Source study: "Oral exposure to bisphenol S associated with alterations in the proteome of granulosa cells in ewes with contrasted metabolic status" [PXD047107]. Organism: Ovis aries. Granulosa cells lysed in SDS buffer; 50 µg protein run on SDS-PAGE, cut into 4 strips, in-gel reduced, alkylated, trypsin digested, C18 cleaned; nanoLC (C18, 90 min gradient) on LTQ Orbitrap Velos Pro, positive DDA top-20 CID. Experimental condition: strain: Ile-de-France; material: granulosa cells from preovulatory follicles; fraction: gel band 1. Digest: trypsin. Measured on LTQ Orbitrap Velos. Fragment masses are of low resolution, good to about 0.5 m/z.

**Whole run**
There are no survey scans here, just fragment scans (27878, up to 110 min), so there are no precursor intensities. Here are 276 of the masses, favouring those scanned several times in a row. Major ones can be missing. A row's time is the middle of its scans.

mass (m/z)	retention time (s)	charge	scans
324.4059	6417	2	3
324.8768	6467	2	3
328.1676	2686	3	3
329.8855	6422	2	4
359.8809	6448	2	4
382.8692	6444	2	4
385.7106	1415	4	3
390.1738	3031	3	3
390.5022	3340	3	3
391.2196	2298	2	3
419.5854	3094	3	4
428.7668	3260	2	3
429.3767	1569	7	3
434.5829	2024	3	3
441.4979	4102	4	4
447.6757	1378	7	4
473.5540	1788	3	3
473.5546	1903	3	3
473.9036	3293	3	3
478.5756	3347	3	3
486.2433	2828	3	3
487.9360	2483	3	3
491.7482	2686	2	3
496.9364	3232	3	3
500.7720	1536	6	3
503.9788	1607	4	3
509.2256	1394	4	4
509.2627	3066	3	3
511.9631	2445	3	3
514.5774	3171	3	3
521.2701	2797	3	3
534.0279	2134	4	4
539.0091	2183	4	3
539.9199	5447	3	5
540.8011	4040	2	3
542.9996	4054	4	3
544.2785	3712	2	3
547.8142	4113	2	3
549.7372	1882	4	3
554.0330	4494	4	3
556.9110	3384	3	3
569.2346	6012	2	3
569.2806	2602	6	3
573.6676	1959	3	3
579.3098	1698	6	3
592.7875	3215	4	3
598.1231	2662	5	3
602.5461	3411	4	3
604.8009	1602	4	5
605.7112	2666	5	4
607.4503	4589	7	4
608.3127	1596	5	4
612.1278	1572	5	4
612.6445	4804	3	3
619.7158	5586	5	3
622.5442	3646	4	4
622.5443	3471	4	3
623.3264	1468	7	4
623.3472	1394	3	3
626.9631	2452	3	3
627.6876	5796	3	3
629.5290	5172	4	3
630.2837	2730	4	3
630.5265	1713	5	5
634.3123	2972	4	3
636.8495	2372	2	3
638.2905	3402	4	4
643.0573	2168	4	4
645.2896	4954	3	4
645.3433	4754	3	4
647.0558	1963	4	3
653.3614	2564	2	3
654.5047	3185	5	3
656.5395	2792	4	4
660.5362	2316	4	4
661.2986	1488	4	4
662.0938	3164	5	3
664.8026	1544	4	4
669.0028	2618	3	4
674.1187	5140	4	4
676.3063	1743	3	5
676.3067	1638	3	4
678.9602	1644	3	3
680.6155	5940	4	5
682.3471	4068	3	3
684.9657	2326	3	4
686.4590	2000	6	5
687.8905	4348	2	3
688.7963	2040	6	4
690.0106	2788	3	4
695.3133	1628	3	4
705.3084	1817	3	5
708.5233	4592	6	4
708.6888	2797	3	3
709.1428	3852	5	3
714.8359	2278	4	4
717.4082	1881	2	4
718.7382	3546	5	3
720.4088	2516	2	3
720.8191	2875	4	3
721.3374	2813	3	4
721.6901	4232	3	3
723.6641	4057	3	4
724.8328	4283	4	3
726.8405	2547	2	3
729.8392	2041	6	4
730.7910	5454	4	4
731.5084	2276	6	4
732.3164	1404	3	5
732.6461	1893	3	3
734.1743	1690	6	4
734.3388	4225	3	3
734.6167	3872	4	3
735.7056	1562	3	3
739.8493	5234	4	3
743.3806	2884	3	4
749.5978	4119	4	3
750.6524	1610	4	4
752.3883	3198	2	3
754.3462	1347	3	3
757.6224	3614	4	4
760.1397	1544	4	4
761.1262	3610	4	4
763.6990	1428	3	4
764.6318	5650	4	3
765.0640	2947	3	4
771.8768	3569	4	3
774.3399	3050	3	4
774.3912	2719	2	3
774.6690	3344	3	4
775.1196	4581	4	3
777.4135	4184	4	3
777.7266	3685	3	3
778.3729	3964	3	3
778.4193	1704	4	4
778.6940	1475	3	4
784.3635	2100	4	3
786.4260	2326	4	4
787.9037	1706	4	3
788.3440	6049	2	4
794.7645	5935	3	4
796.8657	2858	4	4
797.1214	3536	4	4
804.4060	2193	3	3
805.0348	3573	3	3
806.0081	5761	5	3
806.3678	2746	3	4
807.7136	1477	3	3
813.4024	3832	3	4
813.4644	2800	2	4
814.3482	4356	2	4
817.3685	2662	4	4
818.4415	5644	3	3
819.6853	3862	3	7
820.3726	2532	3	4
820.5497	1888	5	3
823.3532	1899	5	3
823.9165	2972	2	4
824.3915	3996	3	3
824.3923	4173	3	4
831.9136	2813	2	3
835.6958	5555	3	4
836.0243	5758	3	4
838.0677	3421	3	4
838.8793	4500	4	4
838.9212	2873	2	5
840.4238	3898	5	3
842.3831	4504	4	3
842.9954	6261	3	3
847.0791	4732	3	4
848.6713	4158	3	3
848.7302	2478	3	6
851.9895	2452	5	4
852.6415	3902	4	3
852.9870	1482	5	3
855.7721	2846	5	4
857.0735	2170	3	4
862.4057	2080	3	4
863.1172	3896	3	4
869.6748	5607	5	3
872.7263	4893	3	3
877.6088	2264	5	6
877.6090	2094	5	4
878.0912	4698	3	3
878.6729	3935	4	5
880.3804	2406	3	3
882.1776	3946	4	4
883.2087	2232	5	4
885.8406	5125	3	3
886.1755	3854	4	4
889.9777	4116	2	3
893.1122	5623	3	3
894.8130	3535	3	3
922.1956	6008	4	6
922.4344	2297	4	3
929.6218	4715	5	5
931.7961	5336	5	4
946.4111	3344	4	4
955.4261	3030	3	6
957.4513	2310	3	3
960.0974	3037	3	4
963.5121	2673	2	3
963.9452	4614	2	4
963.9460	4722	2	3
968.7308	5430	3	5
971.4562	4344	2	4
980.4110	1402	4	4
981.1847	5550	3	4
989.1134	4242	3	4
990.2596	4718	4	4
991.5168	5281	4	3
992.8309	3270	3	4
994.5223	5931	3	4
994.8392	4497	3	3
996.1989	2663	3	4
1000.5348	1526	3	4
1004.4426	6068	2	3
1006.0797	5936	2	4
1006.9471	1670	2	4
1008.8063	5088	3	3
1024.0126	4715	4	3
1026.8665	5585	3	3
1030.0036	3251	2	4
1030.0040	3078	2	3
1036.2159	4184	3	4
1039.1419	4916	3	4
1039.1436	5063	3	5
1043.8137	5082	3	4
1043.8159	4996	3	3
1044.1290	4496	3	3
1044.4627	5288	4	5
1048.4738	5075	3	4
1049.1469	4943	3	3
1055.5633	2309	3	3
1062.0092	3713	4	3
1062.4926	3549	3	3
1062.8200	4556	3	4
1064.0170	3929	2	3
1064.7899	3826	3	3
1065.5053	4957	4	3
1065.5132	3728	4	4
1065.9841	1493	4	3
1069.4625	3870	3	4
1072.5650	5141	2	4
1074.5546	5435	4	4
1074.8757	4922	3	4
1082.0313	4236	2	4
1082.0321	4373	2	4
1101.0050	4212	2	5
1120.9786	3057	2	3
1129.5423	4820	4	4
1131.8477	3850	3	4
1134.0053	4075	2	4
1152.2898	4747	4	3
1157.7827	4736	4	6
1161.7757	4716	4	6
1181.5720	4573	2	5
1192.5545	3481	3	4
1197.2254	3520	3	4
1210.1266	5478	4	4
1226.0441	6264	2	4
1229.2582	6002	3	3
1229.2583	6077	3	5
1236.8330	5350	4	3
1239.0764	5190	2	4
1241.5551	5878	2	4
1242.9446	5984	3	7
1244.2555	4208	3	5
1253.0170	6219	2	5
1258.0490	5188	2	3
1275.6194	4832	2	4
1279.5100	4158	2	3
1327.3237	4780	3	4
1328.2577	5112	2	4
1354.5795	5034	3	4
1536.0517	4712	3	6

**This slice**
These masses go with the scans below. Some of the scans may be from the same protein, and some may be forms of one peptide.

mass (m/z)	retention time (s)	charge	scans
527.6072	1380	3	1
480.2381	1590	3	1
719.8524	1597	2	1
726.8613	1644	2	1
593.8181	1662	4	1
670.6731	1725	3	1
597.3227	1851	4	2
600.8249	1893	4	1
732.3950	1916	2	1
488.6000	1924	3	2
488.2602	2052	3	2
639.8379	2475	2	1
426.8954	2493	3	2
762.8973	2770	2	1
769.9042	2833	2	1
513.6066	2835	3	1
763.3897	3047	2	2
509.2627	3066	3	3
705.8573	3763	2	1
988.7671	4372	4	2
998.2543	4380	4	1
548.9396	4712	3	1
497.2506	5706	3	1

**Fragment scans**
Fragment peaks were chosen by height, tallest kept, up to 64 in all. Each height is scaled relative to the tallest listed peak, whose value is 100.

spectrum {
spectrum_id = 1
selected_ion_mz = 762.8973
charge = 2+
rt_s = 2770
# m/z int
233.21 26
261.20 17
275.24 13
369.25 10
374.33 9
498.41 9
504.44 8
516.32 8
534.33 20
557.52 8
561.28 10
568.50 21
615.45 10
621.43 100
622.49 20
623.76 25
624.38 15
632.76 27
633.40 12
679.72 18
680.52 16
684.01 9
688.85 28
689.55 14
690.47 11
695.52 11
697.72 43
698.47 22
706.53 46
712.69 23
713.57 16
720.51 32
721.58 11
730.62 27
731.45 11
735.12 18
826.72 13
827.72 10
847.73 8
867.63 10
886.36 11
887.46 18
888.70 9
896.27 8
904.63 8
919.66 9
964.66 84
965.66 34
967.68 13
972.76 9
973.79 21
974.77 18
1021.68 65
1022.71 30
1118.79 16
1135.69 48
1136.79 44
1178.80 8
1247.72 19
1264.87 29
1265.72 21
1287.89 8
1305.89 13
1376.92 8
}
Peak identities:
| m/z | ion |
|---|---|
| 275.24 | y2 +KK |
| 374.33 | y3 +V |
| 534.33 | y4 +C(cam) |
| 621.43 | y5 +S |
| 720.51 | y6 +V |
| 867.63 | y7 +F |
| 964.66 | y8 +P |
| 1021.68 | y9 +G |
| 1135.69 | y10 +N |
| 568.50 | y10^2+ |
| 1264.87 | y11 +E |
| 706.53 | y12^2+ +F |
| 261.20 | b2 +IF |
| 504.44 | b4 +EN |
| 561.28 | b5 +G |
| 904.63 | b8 +PFV |
| 516.32 | y4-H2O |
| 1247.72 | y11-NH3 |
| 887.46 | b8-NH3 |
| 233.21 | a2 |
| 622.49 | y5 iso1 |
| 721.58 | y6 iso1 |
| 965.66 | y8 iso1 |
| 1022.71 | y9 iso1 |
| 1136.79 | y10 iso1 |
| 1265.72 | y11 iso1 |
Putative IDs:
1. IFENGPFVSC(cam)VKK: 99%
Protein: Signal recognition particle receptor subunit beta (JEQ12_001804, A0A836AQP3)

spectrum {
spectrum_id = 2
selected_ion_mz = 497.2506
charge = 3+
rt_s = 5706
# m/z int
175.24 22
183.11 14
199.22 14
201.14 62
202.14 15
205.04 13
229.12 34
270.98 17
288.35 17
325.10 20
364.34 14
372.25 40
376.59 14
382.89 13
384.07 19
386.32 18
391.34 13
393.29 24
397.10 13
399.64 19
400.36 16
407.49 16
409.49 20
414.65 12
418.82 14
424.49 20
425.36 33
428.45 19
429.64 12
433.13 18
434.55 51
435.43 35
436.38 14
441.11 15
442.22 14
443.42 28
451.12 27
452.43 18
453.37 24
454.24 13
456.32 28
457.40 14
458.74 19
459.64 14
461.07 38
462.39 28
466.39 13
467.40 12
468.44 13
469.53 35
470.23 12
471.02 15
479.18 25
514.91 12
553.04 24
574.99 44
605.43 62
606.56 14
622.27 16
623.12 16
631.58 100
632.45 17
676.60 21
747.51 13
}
Peak identities:
| m/z | ion |
|---|---|
| 175.24 | y1 +R |
| 288.35 | y2 +L |
| 605.43 | y5 +IGF |
| 676.60 | y6 +A |
| 747.51 | y7 +A |
| 451.12 | y8^2+ +D(ca) |
| 574.99 | y10^2+ +FT |
| 631.58 | y11^2+ +L |
| 229.12 | b2 +DL |
| 372.25 | b6^2+ |
| 443.42 | b8^2+ +AA |
| 434.55 | b8-H2O^2+ |
| 201.14 | a2 |
| 606.56 | y5 iso1 |
Putative IDs:
1. DLLFTDAAIGFLR plus a calcium ion in place of two protons (+37.947 Da), site not determined: 90%
Protein: Signal recognition particle receptor subunit beta (JEQ12_001804, A0A836AQP3)

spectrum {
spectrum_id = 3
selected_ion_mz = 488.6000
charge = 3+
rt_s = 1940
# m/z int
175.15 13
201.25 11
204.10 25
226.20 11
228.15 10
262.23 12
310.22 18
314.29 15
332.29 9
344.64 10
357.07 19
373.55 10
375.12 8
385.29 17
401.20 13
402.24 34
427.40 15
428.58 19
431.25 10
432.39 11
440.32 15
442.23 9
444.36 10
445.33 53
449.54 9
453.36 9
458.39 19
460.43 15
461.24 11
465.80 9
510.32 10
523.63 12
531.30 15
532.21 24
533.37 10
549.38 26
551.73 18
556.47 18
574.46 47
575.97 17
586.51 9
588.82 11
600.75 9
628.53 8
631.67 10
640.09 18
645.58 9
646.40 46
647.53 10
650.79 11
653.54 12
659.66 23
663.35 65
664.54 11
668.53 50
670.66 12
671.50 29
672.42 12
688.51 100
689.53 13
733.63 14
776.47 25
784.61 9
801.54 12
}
Peak identities:
| m/z | ion |
|---|---|
| 204.10 | y2 +GK |
| 332.29 | y3 +K |
| 445.33 | y4 +L |
| 574.46 | y5 +E |
| 688.51 | y6 +N |
| 801.54 | y7 +L |
| 401.20 | y7^2+ |
| 458.39 | y8^2+ +N |
| 640.09 | y11^2+ +TDF |
| 668.53 | y12^2+ +G |
| 402.24 | b4 |
| 549.38 | b5 +F |
| 663.35 | b6 +N |
| 776.47 | b7 +L |
| 510.32 | b9^2+ +NE |
| 314.29 | y3-H2O |
| 427.40 | y4-H2O |
| 531.30 | b5-H2O |
| 664.54 | b6 iso1 |
| 689.53 | y6 iso1 |
Putative IDs:
1. KGTDFNLNELKGK: 99%
Protein: Signal recognition particle receptor subunit beta (JEQ12_001804, A0A836AQP3)

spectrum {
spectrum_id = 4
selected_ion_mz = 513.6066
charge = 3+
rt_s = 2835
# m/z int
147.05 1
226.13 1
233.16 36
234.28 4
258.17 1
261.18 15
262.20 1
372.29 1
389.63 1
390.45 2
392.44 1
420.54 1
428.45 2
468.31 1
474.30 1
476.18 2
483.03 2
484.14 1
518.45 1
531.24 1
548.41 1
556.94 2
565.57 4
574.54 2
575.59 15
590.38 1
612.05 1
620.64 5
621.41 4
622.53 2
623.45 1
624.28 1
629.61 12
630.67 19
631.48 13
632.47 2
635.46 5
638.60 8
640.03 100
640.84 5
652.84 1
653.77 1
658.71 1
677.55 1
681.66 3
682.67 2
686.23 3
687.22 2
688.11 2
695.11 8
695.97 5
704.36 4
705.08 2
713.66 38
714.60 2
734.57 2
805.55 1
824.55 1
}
Compared with scan 1, this peptide measures about 14.02 Da heavier. The peaks in common include scan 1's b2. Shifted by that mass, divided by the ion's charge: scan 1's y5 to 635.46, y10^2+ to 575.59, y12^2+ to 713.66.
Peak identities:
| m/z | ion |
|---|---|
| 635.46 | y5 |
| 575.59 | y10^2+ |
| 640.03 | y11^2+ +E |
| 713.66 | y12^2+ +F |
| 261.18 | b2 +IF |
| 390.45 | b3 +E |
| 233.16 | a2 |
Putative IDs:
1. IFENGPFVSC(pam)VKK: 70%
Protein: Signal recognition particle receptor subunit beta (JEQ12_001804, A0A836AQP3), if the peptide is right

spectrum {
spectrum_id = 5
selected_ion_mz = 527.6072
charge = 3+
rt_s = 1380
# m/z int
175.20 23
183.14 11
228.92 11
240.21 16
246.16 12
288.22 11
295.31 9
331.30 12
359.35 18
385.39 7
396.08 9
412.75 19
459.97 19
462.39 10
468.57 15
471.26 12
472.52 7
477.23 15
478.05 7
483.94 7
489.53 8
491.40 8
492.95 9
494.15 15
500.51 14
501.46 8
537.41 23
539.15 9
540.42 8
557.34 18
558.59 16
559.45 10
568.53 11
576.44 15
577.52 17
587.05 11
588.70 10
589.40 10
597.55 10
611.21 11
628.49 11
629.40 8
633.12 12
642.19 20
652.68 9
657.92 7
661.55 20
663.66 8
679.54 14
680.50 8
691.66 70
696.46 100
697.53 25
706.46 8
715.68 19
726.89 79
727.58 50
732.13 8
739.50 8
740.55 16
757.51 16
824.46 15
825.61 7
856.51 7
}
Peak identities:
| m/z | ion |
|---|---|
| 175.20 | y1 +R |
| 246.16 | y2 +A |
| 359.35 | y3 +L |
| 696.46 | y5 +C(pam)Y |
| 824.46 | y6 +K |
| 412.75 | y6^2+ |
| 477.23 | y7^2+ +E |
| 577.52 | y9^2+ +EA |
| 385.39 | y9^3+ |
| 691.66 | y11^2+ +VE |
| 726.89 | y12^2+ +A |
| 557.34 | b5 |
| 628.49 | b6 +A |
| 757.51 | b7 +E |
| 183.14 | b2-NH3 |
| 540.42 | b5-NH3 |
| 697.53 | y5 iso1 |
| 825.61 | y6 iso1 |
Putative IDs:
1. KAVEEAEKC(pam)YLAR: 70%
Protein: a variant or close relative of Signal recognition particle receptor subunit beta (JEQ12_001804, A0A836AQP3), if the peptide is right

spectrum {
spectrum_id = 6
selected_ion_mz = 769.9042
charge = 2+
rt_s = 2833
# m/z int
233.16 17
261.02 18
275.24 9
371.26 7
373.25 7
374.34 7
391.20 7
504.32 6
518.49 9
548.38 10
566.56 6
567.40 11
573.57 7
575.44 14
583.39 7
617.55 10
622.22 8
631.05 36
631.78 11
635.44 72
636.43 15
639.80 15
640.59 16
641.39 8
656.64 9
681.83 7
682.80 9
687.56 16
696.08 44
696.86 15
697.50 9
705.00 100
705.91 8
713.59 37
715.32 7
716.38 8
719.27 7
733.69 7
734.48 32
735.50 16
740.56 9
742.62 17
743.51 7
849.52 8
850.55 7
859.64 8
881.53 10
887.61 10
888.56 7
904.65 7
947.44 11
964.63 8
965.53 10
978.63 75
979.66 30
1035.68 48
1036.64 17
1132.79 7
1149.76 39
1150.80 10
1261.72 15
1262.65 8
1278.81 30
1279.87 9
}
Compared with scan 1, this peptide measures about 14.01 Da heavier. The peaks in common include scan 1's b4, b8, y2 and y3. Moved by the same mass: that scan's y4 to 548.38, y5 to 635.44, y6 to 734.48, y7 to 881.53, y8 to 978.63.
Peak identities:
| m/z | ion |
|---|---|
| 275.24 | y2 +KK |
| 374.34 | y3 +V |
| 548.38 | y4 +C(pam) |
| 635.44 | y5 +S |
| 734.48 | y6 +V |
| 881.53 | y7 +F |
| 978.63 | y8 +P |
| 1035.68 | y9 +G |
| 518.49 | y9^2+ |
| 1149.76 | y10 +N |
| 575.44 | y10^2+ |
| 1278.81 | y11 +E |
| 713.59 | y12^2+ +F |
| 504.32 | b4 |
| 904.65 | b8 |
| 1132.79 | y10-NH3 |
| 566.56 | y10-H2O^2+ |
| 1261.72 | y11-NH3 |
| 631.05 | y11-H2O^2+ |
| 373.25 | b3-NH3 |
| 233.16 | a2 |
| 636.43 | y5 iso1 |
| 735.50 | y6 iso1 |
| 979.66 | y8 iso1 |
| 1036.64 | y9 iso1 |
| 1150.80 | y10 iso1 |
| 1262.65 | y11-NH3 iso1 |
| 1279.87 | y11 iso1 |
Putative IDs:
1. IFENGPFVSC(pam)VKK: 90%
Protein: Signal recognition particle receptor subunit beta (JEQ12_001804, A0A836AQP3)

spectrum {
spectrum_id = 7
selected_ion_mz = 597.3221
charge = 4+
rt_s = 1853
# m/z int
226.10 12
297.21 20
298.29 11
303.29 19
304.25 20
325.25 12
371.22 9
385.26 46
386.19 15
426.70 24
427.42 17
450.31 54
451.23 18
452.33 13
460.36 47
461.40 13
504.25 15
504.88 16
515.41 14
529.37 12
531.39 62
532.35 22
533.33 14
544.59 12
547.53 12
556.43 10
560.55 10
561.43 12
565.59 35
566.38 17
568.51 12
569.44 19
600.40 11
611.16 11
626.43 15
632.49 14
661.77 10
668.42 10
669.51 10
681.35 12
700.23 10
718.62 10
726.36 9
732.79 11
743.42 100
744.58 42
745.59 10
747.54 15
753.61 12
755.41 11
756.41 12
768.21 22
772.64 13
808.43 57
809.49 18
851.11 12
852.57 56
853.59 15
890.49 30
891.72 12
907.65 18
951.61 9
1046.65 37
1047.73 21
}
Peak identities:
| m/z | ion |
|---|---|
| 460.36 | y4 |
| 531.39 | y5 +A |
| 668.42 | y6 +H |
| 755.41 | y7 +S |
| 852.57 | y8 +P |
| 951.61 | y9 +V |
| 568.51 | y11^2+ +AI |
| 226.10 | b2 +KP |
| 325.25 | b3 +V |
| 718.62 | b13^2+ |
| 768.21 | b14^2+ +V |
| 297.21 | a3 |
| 626.43 | b6 or b11^2+ |
| 461.40 | y4 iso1 |
| 532.35 | y5 iso1 |
| 853.59 | y8 iso1 |
Putative IDs:
1. KPVTEAQSC(cam)HLAIVPSHAVVSR: 99%
Protein: Signal recognition particle receptor subunit beta (JEQ12_001804, A0A836AQP3)

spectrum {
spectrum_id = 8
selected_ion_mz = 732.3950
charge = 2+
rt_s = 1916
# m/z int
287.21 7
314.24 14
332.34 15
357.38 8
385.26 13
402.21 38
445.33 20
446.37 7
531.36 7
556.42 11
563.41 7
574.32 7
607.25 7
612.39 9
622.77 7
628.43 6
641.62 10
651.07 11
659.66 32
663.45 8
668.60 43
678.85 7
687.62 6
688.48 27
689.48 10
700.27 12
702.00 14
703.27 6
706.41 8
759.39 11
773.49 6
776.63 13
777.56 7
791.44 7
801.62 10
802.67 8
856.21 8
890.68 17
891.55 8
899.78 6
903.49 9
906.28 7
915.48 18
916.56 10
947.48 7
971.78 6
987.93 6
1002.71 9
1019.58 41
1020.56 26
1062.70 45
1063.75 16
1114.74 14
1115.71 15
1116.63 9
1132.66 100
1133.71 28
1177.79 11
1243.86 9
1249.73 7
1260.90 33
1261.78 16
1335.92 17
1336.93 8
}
The same neutral mass as scan 3, in a different charge state and at about the same time. Recurring here: that scan's b6, b7, y3, y4, y5, y6, y7 and y12^2+.
Peak identities:
| m/z | ion |
|---|---|
| 332.34 | y3 +KGK |
| 445.33 | y4 +L |
| 574.32 | y5 +E |
| 688.48 | y6 +N |
| 801.62 | y7 +L |
| 915.48 | y8 +N |
| 1062.70 | y9 +F |
| 1177.79 | y10 +D |
| 1335.92 | y12 +GT |
| 668.60 | y12^2+ |
| 287.21 | b3 +KGT |
| 402.21 | b4 +D |
| 663.45 | b6 +FN |
| 776.63 | b7 +L |
| 890.68 | b8 +N |
| 1019.58 | b9 +E |
| 1132.66 | b10 +L |
| 1260.90 | b11 +K |
| 314.24 | y3-H2O |
| 556.42 | y5-H2O |
| 385.26 | b4-NH3 |
| 531.36 | b5-H2O |
| 759.39 | b7-NH3 |
| 1114.74 | b10-H2O |
| 1115.71 | b10-NH3 |
| 1243.86 | b11-NH3 |
| 659.66 | b12^2+ or y12-H2O^2+ |
| 446.37 | y4 iso1 |
| 689.48 | y6 iso1 |
| 777.56 | b7 iso1 |
| 891.55 | b8 iso1 |
| 916.56 | y8 iso1 |
| 1020.56 | b9 iso1 |
| 1063.75 | y9 iso1 |
| 1116.63 | b10-NH3 iso1 |
| 1133.71 | b10 iso1 |
| 1261.78 | b11 iso1 |
| 1336.93 | y12 iso1 |
Putative IDs:
1. KGTDFNLNELKGK: 99%
Protein: Signal recognition particle receptor subunit beta (JEQ12_001804, A0A836AQP3)

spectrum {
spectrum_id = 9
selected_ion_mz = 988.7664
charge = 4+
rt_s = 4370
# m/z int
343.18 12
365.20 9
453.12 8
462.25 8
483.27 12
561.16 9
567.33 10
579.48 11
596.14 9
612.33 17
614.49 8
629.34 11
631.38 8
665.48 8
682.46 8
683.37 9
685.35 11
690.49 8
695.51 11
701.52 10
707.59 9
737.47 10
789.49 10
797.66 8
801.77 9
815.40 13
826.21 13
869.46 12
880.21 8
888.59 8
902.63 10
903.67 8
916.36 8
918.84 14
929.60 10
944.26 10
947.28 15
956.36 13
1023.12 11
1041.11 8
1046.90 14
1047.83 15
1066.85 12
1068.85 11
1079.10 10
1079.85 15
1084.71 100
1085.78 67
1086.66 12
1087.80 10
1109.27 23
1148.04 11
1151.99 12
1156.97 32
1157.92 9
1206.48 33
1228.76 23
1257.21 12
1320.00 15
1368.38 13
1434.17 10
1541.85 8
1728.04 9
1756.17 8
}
Peak identities:
| m/z | ion |
|---|---|
| 789.49 | y7 |
| 888.59 | y8 +V |
| 1084.71 | y10 +PV |
| 826.21 | y15^2+ |
| 1156.97 | y21^2+ |
| 1206.48 | y22^2+ +V |
| 1320.00 | y25^2+ +GGL |
| 918.84 | y26^3+ +D |
| 1434.17 | y27^2+ +L |
| 956.36 | y27^3+ |
| 1023.12 | y29^3+ +VT |
| 1046.90 | y30^3+ +A |
| 629.34 | b6 |
| 815.40 | b8 +AD |
| 1541.85 | b16 |
| 1257.21 | b25^2+ |
| 1756.17 | b34^2+ |
| 483.27 | b5-NH3 |
| 612.33 | b6-NH3 |
| 682.46 | b7-H2O |
| 683.37 | b7-NH3 |
| 869.46 | b9-NH3 |
| 1151.99 | b23^2+ or y33^3+ |
| 1085.78 | y10 iso1 |
Putative IDs:
1. AISNNEADAVTLDGGLVYEAGLKPNNLKPVVAEFHGTK: 90%
Protein: Signal recognition particle receptor subunit beta (JEQ12_001804, A0A836AQP3)

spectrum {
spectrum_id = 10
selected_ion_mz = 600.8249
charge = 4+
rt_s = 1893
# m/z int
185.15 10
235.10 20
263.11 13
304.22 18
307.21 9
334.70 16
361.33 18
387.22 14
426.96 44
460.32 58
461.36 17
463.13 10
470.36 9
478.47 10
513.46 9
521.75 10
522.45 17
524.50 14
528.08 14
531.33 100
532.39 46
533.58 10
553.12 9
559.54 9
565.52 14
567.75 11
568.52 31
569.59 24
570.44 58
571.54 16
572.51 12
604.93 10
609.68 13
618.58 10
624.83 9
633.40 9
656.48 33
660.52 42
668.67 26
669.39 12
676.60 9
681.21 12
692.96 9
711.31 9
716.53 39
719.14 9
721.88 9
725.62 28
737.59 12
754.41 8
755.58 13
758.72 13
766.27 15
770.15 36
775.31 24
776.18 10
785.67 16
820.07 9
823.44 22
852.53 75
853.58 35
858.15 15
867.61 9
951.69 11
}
Against scan 7, the neutral mass is about 14.01 Da heavier. Recurring here: that scan's y4, y5, y7, y8, y9 and y11^2+. Moved by the same mass, divided by the ion's charge: scan 7's b13^2+ to 725.62, b14^2+ to 775.31.
Peak identities:
| m/z | ion |
|---|---|
| 361.33 | y3 +VSR |
| 460.32 | y4 +V |
| 531.33 | y5 +A |
| 755.58 | y7 +SH |
| 852.53 | y8 +P |
| 426.96 | y8^2+ |
| 951.69 | y9 +V |
| 568.52 | y11^2+ +AI |
| 633.40 | b11^2+ |
| 725.62 | b13^2+ +AI |
| 775.31 | b14^2+ +V |
| 823.44 | b15^2+ +P |
| 307.21 | b3-H2O |
| 716.53 | b13-H2O^2+ |
| 461.36 | y4 iso1 |
| 532.39 | y5 iso1 |
| 853.58 | y8 iso1 |
Putative IDs:
1. KPVTE(me)AQSC(cam)HLAIVPSHAVVSR: 55%
2. K(me)PVTEAQSC(cam)HLAIVPSHAVVSR: 20%
The peaks do not settle the modification site.
Protein: Signal recognition particle receptor subunit beta (JEQ12_001804, A0A836AQP3), if the peptide is right

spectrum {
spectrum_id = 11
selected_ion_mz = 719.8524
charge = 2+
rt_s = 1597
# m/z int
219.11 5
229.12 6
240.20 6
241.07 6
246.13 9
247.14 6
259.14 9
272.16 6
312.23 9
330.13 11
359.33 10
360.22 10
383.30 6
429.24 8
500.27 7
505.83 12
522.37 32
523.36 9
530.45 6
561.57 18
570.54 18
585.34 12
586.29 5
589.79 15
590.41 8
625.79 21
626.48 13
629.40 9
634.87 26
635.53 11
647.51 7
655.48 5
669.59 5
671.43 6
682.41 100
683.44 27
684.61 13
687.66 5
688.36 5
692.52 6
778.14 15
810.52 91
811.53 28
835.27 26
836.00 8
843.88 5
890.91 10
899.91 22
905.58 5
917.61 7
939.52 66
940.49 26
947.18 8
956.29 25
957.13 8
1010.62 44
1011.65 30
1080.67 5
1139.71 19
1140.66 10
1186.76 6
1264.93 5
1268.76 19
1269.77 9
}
Peak identities:
| m/z | ion |
|---|---|
| 246.13 | y2 +AR |
| 359.33 | y3 +L |
| 522.37 | y4 +Y |
| 682.41 | y5 +C(cam) |
| 810.52 | y6 +K |
| 939.52 | y7 +E |
| 1010.62 | y8 +A |
| 505.83 | y8^2+ |
| 1139.71 | y9 +E |
| 570.54 | y9^2+ |
| 1268.76 | y10 +E |
| 634.87 | y10^2+ |
| 429.24 | b4 |
| 500.27 | b5 +A |
| 629.40 | b6 +E |
| 917.61 | b8 +KC(cam) |
| 1080.67 | b9 +Y |
| 229.12 | y2-NH3 |
| 272.16 | a3 |
| 523.36 | y4 iso1 |
| 683.44 | y5 iso1 |
| 811.53 | y6 iso1 |
| 940.49 | y7 iso1 |
| 1011.65 | y8 iso1 |
| 1140.66 | y9 iso1 |
| 1269.77 | y10 iso1 |
Putative IDs:
1. AVEEAEKC(cam)YLAR: 99%
Protein: a variant or close relative of Signal recognition particle receptor subunit beta (JEQ12_001804, A0A836AQP3)

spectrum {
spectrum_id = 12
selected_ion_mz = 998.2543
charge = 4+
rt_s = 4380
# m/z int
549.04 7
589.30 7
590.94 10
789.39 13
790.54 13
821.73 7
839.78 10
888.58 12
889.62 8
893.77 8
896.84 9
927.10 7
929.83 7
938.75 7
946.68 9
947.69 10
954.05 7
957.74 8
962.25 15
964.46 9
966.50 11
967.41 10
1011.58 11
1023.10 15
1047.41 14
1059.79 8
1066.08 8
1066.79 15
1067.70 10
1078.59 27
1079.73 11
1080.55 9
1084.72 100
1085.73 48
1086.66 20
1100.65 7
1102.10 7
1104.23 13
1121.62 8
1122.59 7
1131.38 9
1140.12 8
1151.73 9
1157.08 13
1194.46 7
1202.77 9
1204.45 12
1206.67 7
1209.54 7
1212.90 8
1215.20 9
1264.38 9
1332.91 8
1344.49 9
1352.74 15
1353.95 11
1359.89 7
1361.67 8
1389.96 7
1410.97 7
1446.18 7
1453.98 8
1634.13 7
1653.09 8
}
Peak identities:
| m/z | ion |
|---|---|
| 589.30 | y5 |
| 789.39 | y7 +AE |
| 888.58 | y8 +V |
| 1084.72 | y10 +PV |
| 1212.90 | y11 +K |
| 946.68 | y17^2+ |
| 1157.08 | y21^2+ |
| 1023.10 | y29^3+ |
| 1121.62 | y32^3+ +AD(ca)A |
| 1202.77 | y34^3+ +NE |
| 1352.74 | b13 |
| 1389.96 | b27^2+ |
| 1453.98 | b28^2+ +K |
| 889.62 | y8 iso1 |
| 1085.73 | y10 iso1 |
Putative IDs:
1. AISNNEADAVTLDGGLVYEAGLKPNNLKPVVAEFHGTK with a calcium ion in place of two protons (+37.947 Da); the site is not settled: 40%
Protein: Signal recognition particle receptor subunit beta (JEQ12_001804, A0A836AQP3), if the peptide is right

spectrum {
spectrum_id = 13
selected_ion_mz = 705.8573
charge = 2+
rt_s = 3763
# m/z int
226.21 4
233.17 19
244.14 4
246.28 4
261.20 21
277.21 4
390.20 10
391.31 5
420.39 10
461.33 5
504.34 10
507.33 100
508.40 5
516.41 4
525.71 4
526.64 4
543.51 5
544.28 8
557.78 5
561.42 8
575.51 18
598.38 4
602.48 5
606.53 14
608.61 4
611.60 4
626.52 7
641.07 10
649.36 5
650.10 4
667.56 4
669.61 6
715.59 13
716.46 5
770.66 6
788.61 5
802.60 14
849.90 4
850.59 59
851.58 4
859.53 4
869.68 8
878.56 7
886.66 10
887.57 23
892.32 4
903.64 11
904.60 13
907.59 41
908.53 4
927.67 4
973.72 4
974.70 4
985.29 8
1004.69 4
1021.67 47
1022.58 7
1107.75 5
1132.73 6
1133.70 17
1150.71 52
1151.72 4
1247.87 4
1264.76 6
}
Against scan 6, this peptide measures about 128.09 Da lighter. Recurring here: that scan's b4 and b8. Moved by the same mass: that scan's y3 to 246.28 (y2 here), y4 to 420.39 (y3 here), y5 to 507.33 (y4 here), y6 to 606.53 (y5 here), y8 to 850.59 (y7 here).
Peak identities:
| m/z | ion |
|---|---|
| 246.28 | y2 +VK |
| 420.39 | y3 +C(pam) |
| 507.33 | y4 +S |
| 606.53 | y5 +V |
| 850.59 | y7 +PF |
| 907.59 | y8 +G |
| 1021.67 | y9 +N |
| 1150.71 | y10 +E |
| 261.20 | b2 +IF |
| 390.20 | b3 +E |
| 504.34 | b4 +N |
| 561.42 | b5 +G |
| 904.60 | b8 +PFV |
| 1264.76 | b11 +SC(pam)V |
| 1004.69 | y9-NH3 |
| 1132.73 | y10-H2O |
| 1133.70 | y10-NH3 |
| 543.51 | b5-H2O |
| 544.28 | b5-NH3 |
| 788.61 | b7-NH3 |
| 886.66 | b8-H2O |
| 887.57 | b8-NH3 |
| 973.72 | b9-H2O |
| 233.17 | a2 |
| 508.40 | y4 iso1 |
| 851.58 | y7 iso1 |
| 908.53 | y8 iso1 |
| 1022.58 | y9 iso1 |
| 1151.72 | y10 iso1 |
Putative IDs:
1. IFENGPFVSC(pam)VK: 90%
Protein: Signal recognition particle receptor subunit beta (JEQ12_001804, A0A836AQP3)

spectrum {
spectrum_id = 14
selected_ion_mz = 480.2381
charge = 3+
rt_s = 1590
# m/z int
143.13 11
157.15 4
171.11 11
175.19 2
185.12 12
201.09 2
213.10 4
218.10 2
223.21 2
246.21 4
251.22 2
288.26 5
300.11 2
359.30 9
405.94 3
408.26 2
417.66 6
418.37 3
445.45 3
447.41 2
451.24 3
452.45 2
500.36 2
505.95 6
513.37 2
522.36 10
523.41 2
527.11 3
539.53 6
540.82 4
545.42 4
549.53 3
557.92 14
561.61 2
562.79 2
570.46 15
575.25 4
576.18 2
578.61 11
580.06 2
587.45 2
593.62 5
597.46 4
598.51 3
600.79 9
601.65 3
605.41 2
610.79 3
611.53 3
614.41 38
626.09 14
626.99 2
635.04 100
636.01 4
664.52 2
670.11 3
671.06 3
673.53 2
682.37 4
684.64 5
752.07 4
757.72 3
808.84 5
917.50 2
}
The same neutral mass as scan 11, in a different charge state and at about the same time. Recurring here: that scan's b8, y2, y3, y4, y5, y8^2+, y9^2+ and y10^2+.
Peak identities:
| m/z | ion |
|---|---|
| 175.19 | y1 +R |
| 246.21 | y2 +A |
| 359.30 | y3 +L |
| 522.36 | y4 +Y |
| 682.37 | y5 +C(cam) |
| 405.94 | y6^2+ +K |
| 505.95 | y8^2+ +AE |
| 570.46 | y9^2+ +E |
| 635.04 | y10^2+ +E |
| 171.11 | b2 +AV |
| 917.50 | b8 |
| 540.82 | b9^2+ +Y |
| 597.46 | b10^2+ +L |
| 157.15 | y1-H2O |
| 626.09 | y10-H2O^2+ |
| 143.13 | a2 |
| 523.41 | y4 iso1 |
Putative IDs:
1. AVEEAEKC(cam)YLAR: 99%
Protein: a variant or close relative of Signal recognition particle receptor subunit beta (JEQ12_001804, A0A836AQP3)

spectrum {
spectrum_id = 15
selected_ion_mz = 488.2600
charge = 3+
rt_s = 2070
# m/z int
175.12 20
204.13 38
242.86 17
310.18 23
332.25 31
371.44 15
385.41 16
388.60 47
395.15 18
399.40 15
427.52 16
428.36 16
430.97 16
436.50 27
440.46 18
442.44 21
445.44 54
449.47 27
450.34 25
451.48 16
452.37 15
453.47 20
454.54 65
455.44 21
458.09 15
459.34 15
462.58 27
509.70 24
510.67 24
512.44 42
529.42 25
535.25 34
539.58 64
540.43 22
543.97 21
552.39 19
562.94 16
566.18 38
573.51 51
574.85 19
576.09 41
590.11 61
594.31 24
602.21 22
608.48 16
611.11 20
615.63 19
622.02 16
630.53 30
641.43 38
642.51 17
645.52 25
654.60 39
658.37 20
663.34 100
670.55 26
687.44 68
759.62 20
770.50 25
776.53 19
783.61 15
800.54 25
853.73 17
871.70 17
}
Peak identities:
| m/z | ion |
|---|---|
| 204.13 | y2 +GK |
| 332.25 | y3 +Q |
| 445.44 | y4 +L |
| 573.51 | y5 +Q |
| 687.44 | y6 +N |
| 800.54 | y7 +L |
| 535.25 | b5 |
| 663.34 | b6 +Q |
| 776.53 | b7 +L |
| 388.60 | b7^2+ |
| 566.18 | b10^2+ +NQL |
| 630.53 | b11^2+ +Q |
Putative IDs:
1. KGSDFQLNQLQGK: 99%
Protein: Signal recognition particle receptor subunit beta (JEQ12_001804, A0A836AQP3)

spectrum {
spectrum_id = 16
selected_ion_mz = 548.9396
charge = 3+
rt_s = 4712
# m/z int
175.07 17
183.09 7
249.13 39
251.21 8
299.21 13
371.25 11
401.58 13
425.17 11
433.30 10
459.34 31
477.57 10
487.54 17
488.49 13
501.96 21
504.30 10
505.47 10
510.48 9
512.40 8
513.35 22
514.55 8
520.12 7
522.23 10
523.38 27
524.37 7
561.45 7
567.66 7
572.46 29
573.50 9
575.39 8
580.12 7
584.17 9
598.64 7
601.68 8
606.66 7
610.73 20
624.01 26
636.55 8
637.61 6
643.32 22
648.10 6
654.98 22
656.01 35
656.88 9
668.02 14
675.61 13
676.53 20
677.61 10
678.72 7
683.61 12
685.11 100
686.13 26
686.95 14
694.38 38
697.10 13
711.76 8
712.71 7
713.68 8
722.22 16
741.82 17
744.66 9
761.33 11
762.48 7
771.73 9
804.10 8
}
Peak identities:
| m/z | ion |
|---|---|
| 175.07 | y1 +R |
| 459.34 | y4 +ANV |
| 572.46 | y5 +I |
| 643.32 | y6 +A |
| 656.01 | y11^2+ |
| 685.11 | y12^2+ +G |
| 761.33 | b6 |
| 501.96 | b8^2+ +LQ |
| 371.25 | y3-NH3 |
| 580.12 | b5-H2O |
| 249.13 | a2 |
| 573.50 | y5 iso1 |
| 762.48 | b6 iso1 |
Putative IDs:
1. YLGPEYLQAIANVR with a calcium ion in place of two protons (+37.947 Da) (unlocalised): 90%
Protein: Signal recognition particle receptor subunit beta (JEQ12_001804, A0A836AQP3)

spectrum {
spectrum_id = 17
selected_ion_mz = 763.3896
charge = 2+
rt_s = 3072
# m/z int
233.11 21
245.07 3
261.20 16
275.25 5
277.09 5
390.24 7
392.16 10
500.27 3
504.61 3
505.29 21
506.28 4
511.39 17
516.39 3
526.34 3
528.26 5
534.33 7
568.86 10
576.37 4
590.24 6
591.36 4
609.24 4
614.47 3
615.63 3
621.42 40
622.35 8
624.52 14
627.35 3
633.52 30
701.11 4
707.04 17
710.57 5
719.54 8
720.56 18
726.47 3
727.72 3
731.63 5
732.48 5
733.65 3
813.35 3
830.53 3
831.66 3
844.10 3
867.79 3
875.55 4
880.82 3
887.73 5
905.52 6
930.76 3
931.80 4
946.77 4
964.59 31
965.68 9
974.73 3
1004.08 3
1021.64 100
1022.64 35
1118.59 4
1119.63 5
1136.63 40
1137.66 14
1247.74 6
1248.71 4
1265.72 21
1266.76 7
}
Compared with scan 1, this peptide measures about 0.98 Da heavier. The peaks in common include scan 1's b2, y2, y5, y6, y8, y9 and y10^2+.
Peak identities:
| m/z | ion |
|---|---|
| 275.25 | y2 +KK |
| 621.42 | y5 +SC(cam)V |
| 720.56 | y6 +V |
| 964.59 | y8 +PF |
| 1021.64 | y9 +G |
| 511.39 | y9^2+ |
| 1136.63 | y10 +N(deam) |
| 568.86 | y10^2+ |
| 1265.72 | y11 +E |
| 633.52 | y11^2+ |
| 707.04 | y12^2+ +F |
| 261.20 | b2 +IF |
| 390.24 | b3 +E |
| 505.29 | b4 +N(deam) |
| 905.52 | b8 |
| 516.39 | y4-H2O |
| 1118.59 | y10-H2O |
| 1119.63 | y10-NH3 |
| 1247.74 | y11-H2O |
| 624.52 | y11-H2O^2+ |
| 233.11 | a2 |
| 506.28 | b4 iso1 |
| 622.35 | y5 iso1 |
| 965.68 | y8 iso1 |
| 1022.64 | y9 iso1 |
| 1137.66 | y10 iso1 |
| 1266.76 | y11 iso1 |
Putative IDs:
1. IFEN(deam)GPFVSC(cam)VKK: 99%
Protein: Signal recognition particle receptor subunit beta (JEQ12_001804, A0A836AQP3)

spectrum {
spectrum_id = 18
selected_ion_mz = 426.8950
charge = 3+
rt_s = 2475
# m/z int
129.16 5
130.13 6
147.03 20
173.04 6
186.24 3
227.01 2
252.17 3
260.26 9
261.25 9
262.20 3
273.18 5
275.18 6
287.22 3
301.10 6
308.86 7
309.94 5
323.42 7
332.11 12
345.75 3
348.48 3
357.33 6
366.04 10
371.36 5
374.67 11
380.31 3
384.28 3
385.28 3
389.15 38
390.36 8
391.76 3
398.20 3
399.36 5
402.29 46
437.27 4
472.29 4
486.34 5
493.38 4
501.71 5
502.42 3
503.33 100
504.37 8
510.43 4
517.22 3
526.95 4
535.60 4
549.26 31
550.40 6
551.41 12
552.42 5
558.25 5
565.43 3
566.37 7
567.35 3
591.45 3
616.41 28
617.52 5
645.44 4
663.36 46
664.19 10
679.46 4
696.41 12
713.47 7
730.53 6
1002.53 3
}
Compared with scan 8, this peptide measures about 185.11 Da lighter. The peaks in common include that scan's b3, b4 and b6. Moved by the same mass: scan 8's y3 to 147.03 (y1 here), y4 to 260.26 (y2 here), y6 to 503.33 (y4 here), y7 to 616.41 (y5 here), y8 to 730.53 (y6 here).
Peak identities:
| m/z | ion |
|---|---|
| 147.03 | y1 +K |
| 260.26 | y2 +L |
| 503.33 | y4 +NE |
| 616.41 | y5 +L |
| 308.86 | y5^2+ |
| 730.53 | y6 +N |
| 366.04 | y6^2+ |
| 186.24 | b2 +KG |
| 287.22 | b3 +T |
| 402.29 | b4 +D |
| 549.26 | b5 +F |
| 275.18 | b5^2+ |
| 663.36 | b6 +N |
| 332.11 | b6^2+ |
| 510.43 | b9^2+ +LNE |
| 129.16 | y1-H2O |
| 130.13 | y1-NH3 |
| 371.36 | y3-H2O |
| 486.34 | y4-NH3 |
| 713.47 | y6-NH3 |
| 384.28 | b4-H2O |
| 1002.53 | b9-NH3 |
| 389.15 | y3 or b7^2+ |
| 504.37 | y4 iso1 |
| 550.40 | b5 iso1 |
| 617.52 | y5 iso1 |
| 664.19 | b6 iso1 |
Putative IDs:
1. KGTDFNLNELK: 99%
Protein: Signal recognition particle receptor subunit beta (JEQ12_001804, A0A836AQP3)

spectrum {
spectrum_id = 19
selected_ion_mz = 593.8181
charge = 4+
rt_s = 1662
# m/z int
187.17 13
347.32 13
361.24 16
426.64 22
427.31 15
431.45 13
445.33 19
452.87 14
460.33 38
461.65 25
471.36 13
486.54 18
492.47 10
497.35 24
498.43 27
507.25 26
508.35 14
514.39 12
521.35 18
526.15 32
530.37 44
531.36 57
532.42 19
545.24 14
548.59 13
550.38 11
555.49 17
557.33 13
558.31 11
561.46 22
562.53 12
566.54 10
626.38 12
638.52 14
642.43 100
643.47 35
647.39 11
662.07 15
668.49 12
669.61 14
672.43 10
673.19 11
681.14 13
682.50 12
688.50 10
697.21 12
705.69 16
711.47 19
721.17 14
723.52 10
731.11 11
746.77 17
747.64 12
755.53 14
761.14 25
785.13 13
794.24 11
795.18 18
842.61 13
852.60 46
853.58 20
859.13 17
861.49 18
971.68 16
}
Peak identities:
| m/z | ion |
|---|---|
| 361.24 | y3 +VSR |
| 460.33 | y4 +V |
| 531.36 | y5 +A |
| 668.49 | y6 +H |
| 755.53 | y7 +S |
| 852.60 | y8 +P |
| 526.15 | y10^2+ +VV |
| 561.46 | y11^2+ +A |
| 555.49 | b5 |
| 662.07 | b12^2+ |
| 711.47 | b13^2+ +V |
| 761.14 | b14^2+ +V |
| 514.39 | y5-NH3 |
| 626.38 | b6 or b11^2+ |
| 532.42 | y5 iso1 |
| 853.58 | y8 iso1 |
Putative IDs:
1. KPVTEAQSC(cam)HLAVVPSHAVVSR: 99%
Protein: a variant or close relative of Signal recognition particle receptor subunit beta (JEQ12_001804, A0A836AQP3)

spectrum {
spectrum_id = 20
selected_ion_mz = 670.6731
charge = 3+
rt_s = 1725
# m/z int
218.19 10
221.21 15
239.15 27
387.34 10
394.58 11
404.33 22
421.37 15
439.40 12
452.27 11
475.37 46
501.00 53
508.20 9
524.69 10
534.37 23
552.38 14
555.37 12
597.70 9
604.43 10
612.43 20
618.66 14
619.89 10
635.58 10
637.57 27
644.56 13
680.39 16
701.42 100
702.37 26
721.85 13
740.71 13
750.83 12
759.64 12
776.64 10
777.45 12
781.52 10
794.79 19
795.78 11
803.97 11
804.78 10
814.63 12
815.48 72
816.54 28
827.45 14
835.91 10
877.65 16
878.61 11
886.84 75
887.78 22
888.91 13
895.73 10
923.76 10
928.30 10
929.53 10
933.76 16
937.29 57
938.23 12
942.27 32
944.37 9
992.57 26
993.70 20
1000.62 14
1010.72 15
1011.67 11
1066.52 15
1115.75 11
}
Peak identities:
| m/z | ion |
|---|---|
| 218.19 | y2 +AK |
| 404.33 | y3 +W |
| 475.37 | y4 +A |
| 604.43 | y5 +E |
| 701.42 | y6 +P |
| 815.48 | y7 +N |
| 1000.62 | y9 +GK |
| 501.00 | y9^2+ |
| 1115.75 | y10 +D |
| 886.84 | y16^2+ |
| 937.29 | y17^2+ +T |
| 239.15 | b2 +HT |
| 439.40 | b4 +TV |
| 552.38 | b5 +L |
| 680.39 | b6 +Q |
| 803.97 | b15^2+ |
| 221.21 | b2-H2O |
| 992.57 | b9-H2O |
| 759.64 | b14-H2O^2+ |
| 534.37 | b10^2+ or b5-H2O |
| 777.45 | b7-NH3 or y14-H2O^2+ |
| 702.37 | y6 iso1 |
| 816.54 | y7 iso1 |
| 993.70 | b9-H2O iso1 |
Putative IDs:
1. HTTVLQNTDGKNPEAWAK: 99%
Protein: Signal recognition particle receptor subunit beta (JEQ12_001804, A0A836AQP3)

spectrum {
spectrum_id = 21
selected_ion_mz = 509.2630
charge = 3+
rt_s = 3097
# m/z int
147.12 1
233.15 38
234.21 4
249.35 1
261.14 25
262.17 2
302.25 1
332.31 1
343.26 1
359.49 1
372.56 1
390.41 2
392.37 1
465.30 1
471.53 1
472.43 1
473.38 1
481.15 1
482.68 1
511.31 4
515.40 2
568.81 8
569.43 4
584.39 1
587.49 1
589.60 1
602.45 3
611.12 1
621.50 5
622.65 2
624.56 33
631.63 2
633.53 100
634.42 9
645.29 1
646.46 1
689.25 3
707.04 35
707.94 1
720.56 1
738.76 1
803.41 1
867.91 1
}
The same neutral mass as scan 17, at another charge and at about the same time. Recurring here: scan 17's b2, y5, y9^2+, y10^2+, y11^2+ and y12^2+.
Peak identities:
| m/z | ion |
|---|---|
| 621.50 | y5 |
| 511.31 | y9^2+ |
| 568.81 | y10^2+ +N(deam) |
| 633.53 | y11^2+ +E |
| 707.04 | y12^2+ +F |
| 261.14 | b2 +IF |
| 624.56 | y11-H2O^2+ |
| 233.15 | a2 |
| 622.65 | y5 iso1 |
Putative IDs:
1. IFEN(deam)GPFVSC(cam)VKK: 98%
Protein: Signal recognition particle receptor subunit beta (JEQ12_001804, A0A836AQP3)

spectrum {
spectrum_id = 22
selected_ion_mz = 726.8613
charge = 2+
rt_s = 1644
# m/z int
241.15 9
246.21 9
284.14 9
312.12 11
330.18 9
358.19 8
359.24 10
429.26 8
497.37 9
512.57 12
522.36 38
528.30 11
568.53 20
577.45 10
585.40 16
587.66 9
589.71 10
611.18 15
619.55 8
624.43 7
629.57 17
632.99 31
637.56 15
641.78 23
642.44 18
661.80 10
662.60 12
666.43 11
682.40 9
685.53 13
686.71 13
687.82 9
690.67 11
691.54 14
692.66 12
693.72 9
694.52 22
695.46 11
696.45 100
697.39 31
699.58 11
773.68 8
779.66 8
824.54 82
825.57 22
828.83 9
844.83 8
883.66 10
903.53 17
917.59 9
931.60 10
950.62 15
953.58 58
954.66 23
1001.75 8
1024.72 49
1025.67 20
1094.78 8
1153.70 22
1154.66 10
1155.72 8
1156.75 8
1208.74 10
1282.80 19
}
Compared with scan 14, this peptide measures about 14.02 Da heavier. Recurring here: scan 14's y2, y3 and y4. Moved by the same mass, divided by the ion's charge: that scan's b8 to 931.60, y5 to 696.45, y9^2+ to 577.45.
Peak identities:
| m/z | ion |
|---|---|
| 246.21 | y2 +AR |
| 359.24 | y3 +L |
| 522.36 | y4 +Y |
| 696.45 | y5 +C(pam) |
| 824.54 | y6 +K |
| 953.58 | y7 +E |
| 1024.72 | y8 +A |
| 1153.70 | y9 +E |
| 577.45 | y9^2+ |
| 1282.80 | y10 +E |
| 691.54 | y11^2+ +V |
| 429.26 | b4 |
| 931.60 | b8 |
| 1094.78 | b9 +Y |
| 632.99 | y10-H2O^2+ |
| 903.53 | a8 |
| 697.39 | y5 iso1 |
| 825.57 | y6 iso1 |
| 954.66 | y7 iso1 |
| 1025.67 | y8 iso1 |
| 1154.66 | y9 iso1 |
Putative IDs:
1. AVEEAEKC(pam)YLAR: 75%
Protein: a variant or close relative of Signal recognition particle receptor subunit beta (JEQ12_001804, A0A836AQP3), if the peptide is right

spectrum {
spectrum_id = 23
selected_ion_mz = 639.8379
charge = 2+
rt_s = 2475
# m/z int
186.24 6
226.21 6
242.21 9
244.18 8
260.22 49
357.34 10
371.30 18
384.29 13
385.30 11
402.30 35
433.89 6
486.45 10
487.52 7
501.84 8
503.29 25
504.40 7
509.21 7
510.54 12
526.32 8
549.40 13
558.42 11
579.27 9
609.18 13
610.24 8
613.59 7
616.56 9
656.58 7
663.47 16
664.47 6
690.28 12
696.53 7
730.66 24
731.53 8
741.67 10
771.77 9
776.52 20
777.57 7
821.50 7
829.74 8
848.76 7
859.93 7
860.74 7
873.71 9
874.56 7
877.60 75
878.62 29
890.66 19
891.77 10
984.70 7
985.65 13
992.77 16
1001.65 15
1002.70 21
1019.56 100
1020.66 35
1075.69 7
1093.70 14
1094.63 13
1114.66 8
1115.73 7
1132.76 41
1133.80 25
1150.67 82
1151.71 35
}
Same neutral mass as scan 18, in a different charge state and at about the same time. Recurring here: that scan's b4, b5, b6, b9^2+, y2, y4, y5 and y6.
Peak identities:
| m/z | ion |
|---|---|
| 260.22 | y2 +LK |
| 503.29 | y4 +NE |
| 616.56 | y5 +L |
| 730.66 | y6 +N |
| 877.60 | y7 +F |
| 1093.70 | y9 +TD |
| 1150.67 | y10 +G |
| 186.24 | b2 +KG |
| 402.30 | b4 +TD |
| 549.40 | b5 +F |
| 663.47 | b6 +N |
| 776.52 | b7 +L |
| 890.66 | b8 +N |
| 1019.56 | b9 +E |
| 510.54 | b9^2+ |
| 1132.76 | b10 +L |
| 242.21 | y2-H2O |
| 371.30 | y3-H2O |
| 486.45 | y4-NH3 |
| 1075.69 | y9-H2O |
| 384.29 | b4-H2O |
| 1001.65 | b9-H2O |
| 1114.66 | b10-H2O |
| 504.40 | y4 iso1 |
| 664.47 | b6 iso1 |
| 731.53 | y6 iso1 |
| 777.57 | b7 iso1 |
| 878.62 | y7 iso1 |
| 891.77 | b8 iso1 |
| 1020.66 | b9 iso1 |
| 1133.80 | b10 iso1 |
| 1151.71 | y10 iso1 |
Putative IDs:
1. KGTDFNLNELK: 99%
Protein: Signal recognition particle receptor subunit beta (JEQ12_001804, A0A836AQP3)

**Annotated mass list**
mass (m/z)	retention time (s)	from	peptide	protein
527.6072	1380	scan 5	KAVEEAEKC(pam)YLAR (uncertain)	a variant or close relative of Signal recognition particle receptor subunit beta (A0A836AQP3), if the peptide is right
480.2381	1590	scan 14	AVEEAEKC(cam)YLAR	a variant or close relative of Signal recognition particle receptor subunit beta (A0A836AQP3)
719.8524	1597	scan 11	AVEEAEKC(cam)YLAR	a variant or close relative of Signal recognition particle receptor subunit beta (A0A836AQP3)
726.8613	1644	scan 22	AVEEAEKC(pam)YLAR (uncertain)	a variant or close relative of Signal recognition particle receptor subunit beta (A0A836AQP3), if the peptide is right
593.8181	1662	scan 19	KPVTEAQSC(cam)HLAVVPSHAVVSR	a variant or close relative of Signal recognition particle receptor subunit beta (A0A836AQP3)
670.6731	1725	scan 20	HTTVLQNTDGKNPEAWAK	Signal recognition particle receptor subunit beta (A0A836AQP3)
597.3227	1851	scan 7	KPVTEAQSC(cam)HLAIVPSHAVVSR	Signal recognition particle receptor subunit beta (A0A836AQP3)
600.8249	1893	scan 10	KPVTE(me)AQSC(cam)HLAIVPSHAVVSR (uncertain)	Signal recognition particle receptor subunit beta (A0A836AQP3), if the peptide is right
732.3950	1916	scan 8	KGTDFNLNELKGK	Signal recognition particle receptor subunit beta (A0A836AQP3)
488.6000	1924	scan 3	KGTDFNLNELKGK	Signal recognition particle receptor subunit beta (A0A836AQP3)
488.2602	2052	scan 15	KGSDFQLNQLQGK	Signal recognition particle receptor subunit beta (A0A836AQP3)
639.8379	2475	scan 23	KGTDFNLNELK	Signal recognition particle receptor subunit beta (A0A836AQP3)
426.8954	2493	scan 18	KGTDFNLNELK	Signal recognition particle receptor subunit beta (A0A836AQP3)
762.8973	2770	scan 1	IFENGPFVSC(cam)VKK	Signal recognition particle receptor subunit beta (A0A836AQP3)
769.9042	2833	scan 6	IFENGPFVSC(pam)VKK	Signal recognition particle receptor subunit beta (A0A836AQP3)
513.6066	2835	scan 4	IFENGPFVSC(pam)VKK (uncertain)	Signal recognition particle receptor subunit beta (A0A836AQP3), if the peptide is right
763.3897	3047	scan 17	IFEN(deam)GPFVSC(cam)VKK	Signal recognition particle receptor subunit beta (A0A836AQP3)
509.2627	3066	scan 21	IFEN(deam)GPFVSC(cam)VKK	Signal recognition particle receptor subunit beta (A0A836AQP3)
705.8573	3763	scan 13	IFENGPFVSC(pam)VK	Signal recognition particle receptor subunit beta (A0A836AQP3)
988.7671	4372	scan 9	AISNNEADAVTLDGGLVYEAGLKPNNLKPVVAEFHGTK	Signal recognition particle receptor subunit beta (A0A836AQP3)
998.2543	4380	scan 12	AISNNEADAVTLDGGLVYEAGLKPNNLKPVVAEFHGTK + a calcium ion in place of two protons (+37.947 Da) (site open) (only a guess)	Signal recognition particle receptor subunit beta (A0A836AQP3), if the peptide is right
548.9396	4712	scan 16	YLGPEYLQAIANVR and a calcium ion in place of two protons (+37.947 Da), position not fixed by the fragments	Signal recognition particle receptor subunit beta (A0A836AQP3)
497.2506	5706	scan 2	DLLFTDAAIGFLR with a calcium ion in place of two protons (+37.947 Da) (unlocalised)	Signal recognition particle receptor subunit beta (A0A836AQP3)

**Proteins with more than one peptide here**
- Scans 1, 2, 3, 6, 7, 8, 9, 11, 13, 14, 15, 16, 17, 18, 19, 20, 21 and 23: 12 peptides of Signal recognition particle receptor subunit beta (JEQ12_001804, A0A836AQP3) or of its close relatives. Scans 4, 5, 10, 12 and 22 may belong here too.